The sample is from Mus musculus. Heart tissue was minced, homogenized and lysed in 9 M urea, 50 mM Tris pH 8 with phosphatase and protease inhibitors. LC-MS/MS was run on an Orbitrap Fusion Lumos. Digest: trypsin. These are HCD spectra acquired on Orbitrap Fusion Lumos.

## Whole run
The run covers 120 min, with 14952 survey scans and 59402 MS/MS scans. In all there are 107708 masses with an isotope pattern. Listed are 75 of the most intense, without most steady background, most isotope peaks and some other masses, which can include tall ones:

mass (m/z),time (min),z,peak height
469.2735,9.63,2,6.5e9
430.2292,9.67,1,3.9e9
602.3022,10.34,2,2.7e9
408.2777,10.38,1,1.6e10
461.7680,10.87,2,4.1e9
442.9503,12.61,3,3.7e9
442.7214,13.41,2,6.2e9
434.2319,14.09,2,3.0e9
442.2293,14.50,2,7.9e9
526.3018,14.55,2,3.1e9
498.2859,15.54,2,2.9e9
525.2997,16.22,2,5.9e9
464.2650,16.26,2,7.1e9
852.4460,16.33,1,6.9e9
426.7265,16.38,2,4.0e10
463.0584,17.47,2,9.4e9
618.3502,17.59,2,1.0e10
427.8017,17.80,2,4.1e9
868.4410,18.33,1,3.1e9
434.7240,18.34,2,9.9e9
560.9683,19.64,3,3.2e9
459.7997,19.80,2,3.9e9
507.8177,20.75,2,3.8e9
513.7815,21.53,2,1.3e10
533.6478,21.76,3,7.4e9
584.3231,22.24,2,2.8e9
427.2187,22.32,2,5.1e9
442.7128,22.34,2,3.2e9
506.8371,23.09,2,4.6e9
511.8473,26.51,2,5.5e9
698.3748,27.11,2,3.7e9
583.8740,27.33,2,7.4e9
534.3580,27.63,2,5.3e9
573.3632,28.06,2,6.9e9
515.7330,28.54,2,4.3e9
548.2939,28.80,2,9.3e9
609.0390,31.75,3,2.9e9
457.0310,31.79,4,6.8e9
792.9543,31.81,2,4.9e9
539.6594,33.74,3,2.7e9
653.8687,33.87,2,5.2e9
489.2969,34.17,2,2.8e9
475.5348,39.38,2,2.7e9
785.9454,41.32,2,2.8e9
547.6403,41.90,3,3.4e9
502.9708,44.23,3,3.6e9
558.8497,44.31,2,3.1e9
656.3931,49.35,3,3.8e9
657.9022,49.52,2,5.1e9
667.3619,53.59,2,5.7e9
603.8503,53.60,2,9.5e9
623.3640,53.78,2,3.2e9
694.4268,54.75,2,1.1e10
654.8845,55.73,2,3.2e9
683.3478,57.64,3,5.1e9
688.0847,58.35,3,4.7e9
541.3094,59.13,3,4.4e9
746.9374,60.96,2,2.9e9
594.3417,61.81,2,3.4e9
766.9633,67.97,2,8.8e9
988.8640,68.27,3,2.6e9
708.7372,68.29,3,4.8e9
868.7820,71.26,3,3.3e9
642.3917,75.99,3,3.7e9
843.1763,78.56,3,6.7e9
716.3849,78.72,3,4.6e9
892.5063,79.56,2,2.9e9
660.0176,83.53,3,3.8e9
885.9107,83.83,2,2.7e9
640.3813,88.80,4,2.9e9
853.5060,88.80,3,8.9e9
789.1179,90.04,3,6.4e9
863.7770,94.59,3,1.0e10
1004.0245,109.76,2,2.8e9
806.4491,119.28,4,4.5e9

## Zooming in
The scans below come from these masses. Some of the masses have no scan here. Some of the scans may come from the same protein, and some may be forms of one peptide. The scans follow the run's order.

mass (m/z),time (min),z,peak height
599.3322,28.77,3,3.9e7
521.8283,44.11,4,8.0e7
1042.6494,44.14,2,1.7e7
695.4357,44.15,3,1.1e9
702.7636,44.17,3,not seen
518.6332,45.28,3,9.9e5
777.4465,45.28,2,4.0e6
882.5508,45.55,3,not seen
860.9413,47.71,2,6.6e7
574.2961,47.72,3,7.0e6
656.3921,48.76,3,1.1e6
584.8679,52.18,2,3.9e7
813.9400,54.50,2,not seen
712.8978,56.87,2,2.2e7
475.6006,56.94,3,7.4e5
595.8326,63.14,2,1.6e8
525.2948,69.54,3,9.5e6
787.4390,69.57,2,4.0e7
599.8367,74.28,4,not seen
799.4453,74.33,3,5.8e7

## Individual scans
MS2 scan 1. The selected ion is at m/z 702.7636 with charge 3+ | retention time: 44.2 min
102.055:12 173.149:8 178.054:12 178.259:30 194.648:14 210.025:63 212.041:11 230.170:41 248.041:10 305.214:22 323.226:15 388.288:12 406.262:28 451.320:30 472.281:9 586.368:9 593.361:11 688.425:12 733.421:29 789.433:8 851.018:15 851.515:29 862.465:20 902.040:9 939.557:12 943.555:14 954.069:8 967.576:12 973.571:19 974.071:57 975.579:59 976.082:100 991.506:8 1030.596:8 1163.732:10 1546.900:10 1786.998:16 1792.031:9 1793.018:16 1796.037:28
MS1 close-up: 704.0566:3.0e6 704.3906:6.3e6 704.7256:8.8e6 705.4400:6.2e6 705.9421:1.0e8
Fragment matches: none made
What it could be: no confident match

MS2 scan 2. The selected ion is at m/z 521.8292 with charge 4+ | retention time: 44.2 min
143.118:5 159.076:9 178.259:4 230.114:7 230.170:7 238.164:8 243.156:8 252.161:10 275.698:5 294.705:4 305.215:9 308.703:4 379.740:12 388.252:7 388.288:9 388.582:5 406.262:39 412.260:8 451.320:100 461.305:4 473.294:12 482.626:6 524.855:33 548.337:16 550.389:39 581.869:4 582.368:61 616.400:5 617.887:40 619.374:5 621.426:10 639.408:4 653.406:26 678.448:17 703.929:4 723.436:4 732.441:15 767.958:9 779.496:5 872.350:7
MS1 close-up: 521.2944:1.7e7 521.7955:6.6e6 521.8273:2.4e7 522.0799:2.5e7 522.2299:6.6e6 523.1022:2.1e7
Fragment matches: {"y1": 451.320, "y2": 550.389, "y2(2+)": 275.698, "y3": 621.426, "y4": 678.448, "y5": 779.496, "b1": 406.262, "b3": 616.400, "b4(2+)": 524.855, "b5(2+)": 582.368, "b6(2+)": 617.887, "b7(2+)": 653.406, "b8(2+)": 703.929, "b9(2+)": 732.441, "b10(2+)": 767.958, "b9-H2O(2+)": 723.436, "int TG": 159.076, "int ATG": 230.114, "int K[TMTpro]D": 548.337, "int K[TMTpro]DA": 619.374, "tag ion": 305.215}
What it could be:
- [TMTpro]-TPIK[TMTpro]DAATGAVK[TMTpro] (confidence 99%)
From: Very long-chain specific acyl-CoA dehydrogenase, mitochondrial (Acadvl, P50544)

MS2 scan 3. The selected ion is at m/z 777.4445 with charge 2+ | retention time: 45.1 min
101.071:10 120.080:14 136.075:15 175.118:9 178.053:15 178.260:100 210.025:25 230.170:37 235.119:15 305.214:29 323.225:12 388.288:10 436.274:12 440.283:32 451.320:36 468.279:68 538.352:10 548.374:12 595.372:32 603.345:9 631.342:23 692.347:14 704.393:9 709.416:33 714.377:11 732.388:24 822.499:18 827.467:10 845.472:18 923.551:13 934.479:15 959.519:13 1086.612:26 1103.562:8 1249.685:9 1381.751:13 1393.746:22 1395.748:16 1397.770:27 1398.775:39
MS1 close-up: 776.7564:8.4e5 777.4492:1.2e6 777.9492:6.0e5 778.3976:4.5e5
Fragment matches: {"y1": 451.320, "y2": 538.352, "y3": 595.372, "y4": 709.416, "y5": 822.499, "y6": 923.551, "y7": 1086.612, "b1": 468.279, "b2": 631.342, "b3": 732.388, "b4": 845.472, "b5": 959.519, "b7": 1103.562, "b3-H2O": 714.377, "b4-H2O": 827.467, "a1": 440.283, "a2": 603.345, "a3": 704.393, "Imm-Y": 136.075, "tag ion": 305.214}
What it could be:
- [TMTpro]-YYTLNGSK[TMTpro] (confidence 99%)
From: Very long-chain specific acyl-CoA dehydrogenase, mitochondrial (Acadvl, P50544)

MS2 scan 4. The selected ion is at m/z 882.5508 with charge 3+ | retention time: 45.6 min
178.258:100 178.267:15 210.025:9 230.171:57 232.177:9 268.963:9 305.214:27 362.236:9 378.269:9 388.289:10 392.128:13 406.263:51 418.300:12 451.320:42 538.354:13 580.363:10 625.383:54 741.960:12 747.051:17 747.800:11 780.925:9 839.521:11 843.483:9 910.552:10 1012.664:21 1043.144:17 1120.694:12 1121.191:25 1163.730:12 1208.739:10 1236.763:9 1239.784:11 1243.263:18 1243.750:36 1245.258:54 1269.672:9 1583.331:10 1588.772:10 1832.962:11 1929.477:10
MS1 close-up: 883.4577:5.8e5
Compared with scan 2, the neutral mass is about 561.34 Da heavier. Recurring here: scan 2's b1 and y1. Shifted by that mass: scan 2's y4 to 1239.784 (y6 here).
Fragment matches: {"y1": 451.320, "y2": 580.363, "y3": 1012.664, "y6": 1239.784, "y9(2+)": 741.960, "y13(2+)": 1120.694, "b1": 406.263, "b5": 1163.730, "a1": 378.269, "tag ion": 305.214, "y13(2+)+i": 1121.191}
What it could be:
- [TMTpro]-TPIK[TMTpro]DAATGAVK[TMTpro]EK[TMTpro] (confidence 90%)
From: Very long-chain specific acyl-CoA dehydrogenase, mitochondrial (Acadvl, P50544)

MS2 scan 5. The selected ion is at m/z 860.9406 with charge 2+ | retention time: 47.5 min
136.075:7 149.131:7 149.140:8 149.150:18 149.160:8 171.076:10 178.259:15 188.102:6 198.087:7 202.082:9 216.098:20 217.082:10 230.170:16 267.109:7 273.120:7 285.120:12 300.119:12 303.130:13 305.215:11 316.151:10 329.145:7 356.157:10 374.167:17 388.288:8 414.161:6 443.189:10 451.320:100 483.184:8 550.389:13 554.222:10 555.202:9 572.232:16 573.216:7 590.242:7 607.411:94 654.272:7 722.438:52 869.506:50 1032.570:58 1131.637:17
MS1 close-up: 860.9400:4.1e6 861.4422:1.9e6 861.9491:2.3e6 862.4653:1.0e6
Fragment matches: {"y1": 451.320, "y2": 550.389, "y3": 607.411, "y4": 722.438, "y5": 869.506, "y6": 1032.570, "y7": 1131.637, "b3": 273.120, "b4": 374.167, "b6": 590.242, "b4-H2O": 356.157, "b5-H2O": 443.189, "b6-H2O": 572.232, "b6-NH3": 573.216, "int NT-CO": 188.102, "int NT-H2O": 198.087, "int SN": 202.082, "int NT": 216.098, "int SE": 217.082, "int SNT-H2O": 285.120, "int SNT": 303.130, "int SEV": 316.151, "int YFDG": 483.184, "Imm-Y": 136.075, "tag ion": 305.215}
What it could be:
- ASNTSEVYFDGVK[TMTpro] (confidence 99%)
From: Very long-chain specific acyl-CoA dehydrogenase, mitochondrial (Acadvl, P50544)

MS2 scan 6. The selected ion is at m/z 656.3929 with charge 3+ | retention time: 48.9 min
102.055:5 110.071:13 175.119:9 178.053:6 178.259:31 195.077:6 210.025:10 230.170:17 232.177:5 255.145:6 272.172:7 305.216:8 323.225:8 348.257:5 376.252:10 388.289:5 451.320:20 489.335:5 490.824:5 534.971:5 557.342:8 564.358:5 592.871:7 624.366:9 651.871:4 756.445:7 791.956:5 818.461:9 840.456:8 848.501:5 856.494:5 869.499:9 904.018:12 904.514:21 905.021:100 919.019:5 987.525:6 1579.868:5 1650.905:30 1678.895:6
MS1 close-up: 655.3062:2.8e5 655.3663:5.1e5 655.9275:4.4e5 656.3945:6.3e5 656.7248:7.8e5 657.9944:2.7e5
Fragment matches: {"y1": 175.119, "y2": 272.172, "y5": 557.342, "y8": 840.456, "y9": 987.525, "b1": 376.252, "b4(2+)": 490.824, "b5(2+)": 564.358, "b6(2+)": 592.871, "b9(2+)": 756.445, "b10(2+)": 791.956, "b11(2+)": 848.501, "y2-NH3": 255.145, "a1": 348.257, "Imm-E": 102.055, "tag ion": 305.216}
What it could be:
- [TMTpro]-AATK[TMTpro]FGPETAIPR (confidence 99%)
From: Coenzyme Q-binding protein COQ10 homolog B, mitochondrial (Coq10a, A0A1W2P7J1)

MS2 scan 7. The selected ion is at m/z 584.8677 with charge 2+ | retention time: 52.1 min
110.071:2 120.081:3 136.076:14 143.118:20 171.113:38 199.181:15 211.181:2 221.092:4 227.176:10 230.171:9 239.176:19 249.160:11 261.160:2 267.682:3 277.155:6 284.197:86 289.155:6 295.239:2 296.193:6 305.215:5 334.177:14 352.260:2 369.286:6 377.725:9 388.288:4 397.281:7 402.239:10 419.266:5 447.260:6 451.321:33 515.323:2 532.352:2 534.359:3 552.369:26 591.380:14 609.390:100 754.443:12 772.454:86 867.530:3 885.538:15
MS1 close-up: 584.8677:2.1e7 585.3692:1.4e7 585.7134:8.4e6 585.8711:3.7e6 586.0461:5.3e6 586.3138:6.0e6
Fragment matches: {"y1": 451.321, "y2": 552.369, "y3": 609.390, "y4": 772.454, "y5": 885.538, "b2": 171.113, "b3": 284.197, "b4": 397.281, "y2-H2O": 534.359, "y3-H2O": 591.380, "y4-H2O": 754.443, "y4-H2O(2+)": 377.725, "y5-H2O": 867.530, "a2": 143.118, "a4": 369.286, "int IL-CO": 199.181, "int YG": 221.092, "int IL": 227.176, "int LY-CO": 249.160, "int LY": 277.155, "int LYG": 334.177, "int LLYG": 447.260, "Imm-Y": 136.076, "tag ion": 305.215}
What it could be:
- GILLYGTK[TMTpro] (confidence 99%)
From: Very long-chain specific acyl-CoA dehydrogenase, mitochondrial (Acadvl, P50544)

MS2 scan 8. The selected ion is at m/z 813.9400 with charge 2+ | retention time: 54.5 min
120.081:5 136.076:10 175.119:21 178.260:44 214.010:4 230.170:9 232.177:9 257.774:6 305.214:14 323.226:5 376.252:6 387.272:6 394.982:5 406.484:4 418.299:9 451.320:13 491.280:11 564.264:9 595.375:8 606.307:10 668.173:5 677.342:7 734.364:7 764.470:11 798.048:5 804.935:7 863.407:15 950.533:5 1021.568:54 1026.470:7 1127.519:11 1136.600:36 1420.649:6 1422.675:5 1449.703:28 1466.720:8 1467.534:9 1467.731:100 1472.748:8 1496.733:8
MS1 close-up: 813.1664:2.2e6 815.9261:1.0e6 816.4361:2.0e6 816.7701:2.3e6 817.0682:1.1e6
Fragment matches: none made
What it could be: none found

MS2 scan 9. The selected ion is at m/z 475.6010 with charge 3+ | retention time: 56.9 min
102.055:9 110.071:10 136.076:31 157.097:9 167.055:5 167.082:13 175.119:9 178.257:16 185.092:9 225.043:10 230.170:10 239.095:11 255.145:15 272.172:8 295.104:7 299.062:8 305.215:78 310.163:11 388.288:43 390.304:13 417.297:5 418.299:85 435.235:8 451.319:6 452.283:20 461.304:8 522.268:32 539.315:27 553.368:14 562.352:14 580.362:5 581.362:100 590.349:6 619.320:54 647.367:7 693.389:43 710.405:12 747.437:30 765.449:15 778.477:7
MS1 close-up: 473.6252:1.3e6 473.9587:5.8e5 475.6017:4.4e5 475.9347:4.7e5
Fragment matches: {"y1": 175.119, "y2": 272.172, "y3": 435.235, "y4": 522.268, "y5": 619.320, "y5(2+)": 310.163, "b1": 452.283, "b2": 539.315, "b4": 693.389, "y2-NH3": 255.145, "Imm-Y": 136.076, "tag ion": 305.215}
What it could be:
- [TMTpro]-FSPGIPSYPR (confidence 99%)
From: Coenzyme Q-binding protein COQ10 homolog B, mitochondrial (Coq10a, A0A1W2P7J1)

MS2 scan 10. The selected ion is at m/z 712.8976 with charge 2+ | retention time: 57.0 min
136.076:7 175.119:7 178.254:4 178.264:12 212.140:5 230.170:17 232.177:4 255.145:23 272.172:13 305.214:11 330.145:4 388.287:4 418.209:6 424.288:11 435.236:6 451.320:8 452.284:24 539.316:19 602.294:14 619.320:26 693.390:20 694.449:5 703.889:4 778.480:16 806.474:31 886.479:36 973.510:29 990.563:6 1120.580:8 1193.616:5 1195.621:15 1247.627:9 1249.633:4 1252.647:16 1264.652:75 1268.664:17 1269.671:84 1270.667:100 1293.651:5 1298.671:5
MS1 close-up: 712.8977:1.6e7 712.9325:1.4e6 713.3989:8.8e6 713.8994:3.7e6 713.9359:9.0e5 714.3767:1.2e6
The same neutral mass as scan 9, in a different charge state and at about the same time. Recurring here: that scan's b1, b2, b4, y1, y2, y3 and y5.
Fragment matches: {"y1": 175.119, "y2": 272.172, "y3": 435.236, "y5": 619.320, "y8": 886.479, "y9": 973.510, "b1": 452.284, "b2": 539.316, "b4": 693.390, "b5": 806.474, "b7": 990.563, "y2-NH3": 255.145, "y3-NH3": 418.209, "y5-NH3": 602.294, "a1": 424.288, "a5": 778.480, "p-H2O(2+)": 703.889, "Imm-Y": 136.076, "tag ion": 305.214}
What it could be:
- [TMTpro]-FSPGIPSYPR (confidence 99%)
From: Coenzyme Q-binding protein COQ10 homolog B, mitochondrial (Coq10a, A0A1W2P7J1)

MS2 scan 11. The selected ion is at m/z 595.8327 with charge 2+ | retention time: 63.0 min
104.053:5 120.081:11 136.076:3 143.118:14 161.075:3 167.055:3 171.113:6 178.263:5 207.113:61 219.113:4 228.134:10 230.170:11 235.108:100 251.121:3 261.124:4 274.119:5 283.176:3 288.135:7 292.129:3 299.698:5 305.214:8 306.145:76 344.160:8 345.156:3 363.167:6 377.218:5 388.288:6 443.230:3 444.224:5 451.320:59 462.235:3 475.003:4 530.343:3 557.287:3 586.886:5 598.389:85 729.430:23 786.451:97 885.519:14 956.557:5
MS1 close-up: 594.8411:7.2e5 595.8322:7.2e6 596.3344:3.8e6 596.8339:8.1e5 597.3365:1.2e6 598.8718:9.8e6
Fragment matches: {"y1": 451.320, "y2": 598.389, "y3": 729.430, "y4": 786.451, "y5": 885.519, "y6": 956.557, "b2": 235.108, "b3": 306.145, "b5": 462.235, "b3-H2O": 288.135, "b5-H2O": 444.224, "a2": 207.113, "int AV-CO": 143.118, "int AV": 171.113, "int FA": 219.113, "int AVG": 228.134, "Imm-M": 104.053, "Imm-F": 120.081, "tag ion": 305.214}
What it could be:
- SFAVGMFK[TMTpro] (confidence 99%)
From: Very long-chain specific acyl-CoA dehydrogenase, mitochondrial (Acadvl, P50544)

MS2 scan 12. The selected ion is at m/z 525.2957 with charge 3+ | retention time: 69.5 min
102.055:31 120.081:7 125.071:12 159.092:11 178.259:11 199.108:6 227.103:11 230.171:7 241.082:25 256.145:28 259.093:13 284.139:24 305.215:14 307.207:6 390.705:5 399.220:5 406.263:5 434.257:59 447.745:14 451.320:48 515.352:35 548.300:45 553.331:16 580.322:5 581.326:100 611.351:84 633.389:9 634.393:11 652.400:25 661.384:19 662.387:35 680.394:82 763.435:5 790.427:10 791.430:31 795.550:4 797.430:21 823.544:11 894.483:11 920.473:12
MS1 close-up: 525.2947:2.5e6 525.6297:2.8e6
Fragment matches: {"y1": 451.320, "y2": 611.351, "y3": 797.430, "y3(2+)": 399.220, "y4": 894.483, "y4(2+)": 447.745, "b1": 434.257, "b2": 581.326, "b3": 680.394, "y3-NH3(2+)": 390.705, "b3-H2O": 662.387, "a1": 406.263, "a2": 553.331, "a3": 652.400, "int PW-CO": 256.145, "int PW": 284.139, "Imm-E": 102.055, "Imm-F": 120.081, "Imm-W": 159.092, "tag ion": 305.215}
What it could be:
- [TMTpro]-EFVPWC[Carbamidomethyl]K[TMTpro] (confidence 99%)
From: Coenzyme Q-binding protein COQ10 homolog B, mitochondrial (Coq10a, A0A1W2P7J1)

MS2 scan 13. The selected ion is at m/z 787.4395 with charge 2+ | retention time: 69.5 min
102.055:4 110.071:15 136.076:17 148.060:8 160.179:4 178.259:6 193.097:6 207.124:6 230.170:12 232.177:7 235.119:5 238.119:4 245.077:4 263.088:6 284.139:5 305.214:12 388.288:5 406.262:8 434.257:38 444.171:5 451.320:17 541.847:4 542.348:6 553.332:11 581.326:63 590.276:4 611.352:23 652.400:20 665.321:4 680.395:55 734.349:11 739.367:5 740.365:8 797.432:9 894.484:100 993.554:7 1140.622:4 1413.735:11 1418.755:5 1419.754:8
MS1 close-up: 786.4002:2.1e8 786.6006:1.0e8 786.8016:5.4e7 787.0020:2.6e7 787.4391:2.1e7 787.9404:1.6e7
The same neutral mass as scan 12, in a different charge state and at about the same time. The peaks in common include that scan's b1, b2, b3, y1, y2, y3 and y4.
Fragment matches: {"y1": 451.320, "y2": 611.352, "y3": 797.432, "y4": 894.484, "y5": 993.554, "y6": 1140.622, "b1": 434.257, "b2": 581.326, "b3": 680.395, "a1": 406.262, "a2": 553.332, "a3": 652.400, "int PW": 284.139, "int PWC[Carbamidomethyl]": 444.171, "Imm-E": 102.055, "tag ion": 305.214}
What it could be:
- [TMTpro]-EFVPWC[Carbamidomethyl]K[TMTpro] (confidence 99%)
From: Coenzyme Q-binding protein COQ10 homolog B, mitochondrial (Coq10a, A0A1W2P7J1)

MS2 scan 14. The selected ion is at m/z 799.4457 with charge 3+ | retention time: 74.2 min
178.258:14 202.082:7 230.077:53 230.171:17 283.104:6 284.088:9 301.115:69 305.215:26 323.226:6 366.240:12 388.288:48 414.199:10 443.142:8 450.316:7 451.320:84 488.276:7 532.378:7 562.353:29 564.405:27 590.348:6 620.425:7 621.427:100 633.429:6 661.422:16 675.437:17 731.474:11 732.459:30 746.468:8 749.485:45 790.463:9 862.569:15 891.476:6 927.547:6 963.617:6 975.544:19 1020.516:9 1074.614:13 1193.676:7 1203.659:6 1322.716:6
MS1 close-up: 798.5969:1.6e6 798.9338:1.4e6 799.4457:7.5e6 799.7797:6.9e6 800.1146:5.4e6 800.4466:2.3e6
Fragment matches: {"y1": 451.320, "y2": 564.405, "y3": 621.427, "y4": 749.485, "y5": 862.569, "y6": 963.617, "y8": 1193.676, "y9": 1322.716, "y11(2+)": 927.547, "b2": 230.077, "b3": 301.115, "b4": 414.199, "b6": 975.544, "b6(2+)": 488.276, "b7": 1074.614, "b8": 1203.659, "y4-H2O": 731.474, "y4-NH3": 732.459, "b3-H2O": 283.104, "b3-NH3": 284.088, "a2": 202.082, "int K[TMTpro]V": 532.378, "int EK[TMTpro]": 562.353, "int EK[TMTpro]V": 661.422, "int LEK[TMTpro]": 675.437, "int EK[TMTpro]VE": 790.463, "tag ion": 305.215}
What it could be:
- NDALEK[TMTpro]VEDDTLQGLK[TMTpro] (confidence 99%)
From: Very long-chain specific acyl-CoA dehydrogenase, mitochondrial (Acadvl, P50544)

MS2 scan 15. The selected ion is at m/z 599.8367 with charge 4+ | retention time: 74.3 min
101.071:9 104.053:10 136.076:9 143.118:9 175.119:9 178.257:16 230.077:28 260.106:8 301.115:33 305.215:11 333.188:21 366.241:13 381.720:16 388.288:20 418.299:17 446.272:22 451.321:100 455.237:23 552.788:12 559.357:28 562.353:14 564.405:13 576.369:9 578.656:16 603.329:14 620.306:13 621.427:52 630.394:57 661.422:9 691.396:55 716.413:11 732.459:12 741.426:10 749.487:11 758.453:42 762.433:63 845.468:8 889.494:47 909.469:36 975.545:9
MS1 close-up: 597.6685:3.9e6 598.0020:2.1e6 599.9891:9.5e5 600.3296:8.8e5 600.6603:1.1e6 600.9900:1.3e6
The same neutral mass as scan 14, at another charge and at about the same time. Shared peaks include scan 14's b2, b3, b6, y1, y2, y3 and y4.
Fragment matches: {"y1": 451.321, "y2": 564.405, "y3": 621.427, "y4": 749.487, "b2": 230.077, "b3": 301.115, "b6": 975.545, "y4-NH3": 732.459, "int EK[TMTpro]V": 661.422, "Imm-Q": 101.071, "tag ion": 305.215}
What it could be:
- NDALEK[TMTpro]VEDDTLQGLK[TMTpro] (confidence 90%)
From: Very long-chain specific acyl-CoA dehydrogenase, mitochondrial (Acadvl, P50544)

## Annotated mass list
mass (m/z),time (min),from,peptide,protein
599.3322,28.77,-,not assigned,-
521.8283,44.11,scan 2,[TMTpro]-TPIK[TMTpro]DAATGAVK[TMTpro],Acadvl
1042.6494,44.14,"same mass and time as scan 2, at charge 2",[TMTpro]-TPIK[TMTpro]DAATGAVK[TMTpro],Acadvl
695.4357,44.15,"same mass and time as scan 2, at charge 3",[TMTpro]-TPIK[TMTpro]DAATGAVK[TMTpro],Acadvl
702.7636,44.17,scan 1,not assigned,-
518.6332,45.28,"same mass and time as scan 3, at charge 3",[TMTpro]-YYTLNGSK[TMTpro],Acadvl
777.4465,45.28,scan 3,[TMTpro]-YYTLNGSK[TMTpro],Acadvl
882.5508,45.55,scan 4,[TMTpro]-TPIK[TMTpro]DAATGAVK[TMTpro]EK[TMTpro],Acadvl
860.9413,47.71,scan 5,ASNTSEVYFDGVK[TMTpro],Acadvl
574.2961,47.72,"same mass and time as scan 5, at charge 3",ASNTSEVYFDGVK[TMTpro],Acadvl
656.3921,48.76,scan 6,[TMTpro]-AATK[TMTpro]FGPETAIPR,Coq10a
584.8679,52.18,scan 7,GILLYGTK[TMTpro],Acadvl
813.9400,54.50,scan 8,not assigned,-
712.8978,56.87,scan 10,[TMTpro]-FSPGIPSYPR,Coq10a
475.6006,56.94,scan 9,[TMTpro]-FSPGIPSYPR,Coq10a
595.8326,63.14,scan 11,SFAVGMFK[TMTpro],Acadvl
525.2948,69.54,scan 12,[TMTpro]-EFVPWC[Carbamidomethyl]K[TMTpro],Coq10a
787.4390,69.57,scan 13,[TMTpro]-EFVPWC[Carbamidomethyl]K[TMTpro],Coq10a
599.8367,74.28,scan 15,NDALEK[TMTpro]VEDDTLQGLK[TMTpro],Acadvl
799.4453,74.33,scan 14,NDALEK[TMTpro]VEDDTLQGLK[TMTpro],Acadvl

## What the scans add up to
- Scans 2, 3, 4, 5, 7, 11, 14 and 15: 7 peptides of Very long-chain specific acyl-CoA dehydrogenase, mitochondrial (Acadvl, P50544). These scans cover residues 73-80, 123-138, 189-196, 241-248, 266-279 and 305-317 of its 656 residues.
- Scans 6, 9, 10, 12 and 13: 3 peptides of Coenzyme Q-binding protein COQ10 homolog B, mitochondrial (Coq10a, A0A1W2P7J1). These scans cover residues 114-120, 178-187 and 227-239 of its 249 residues.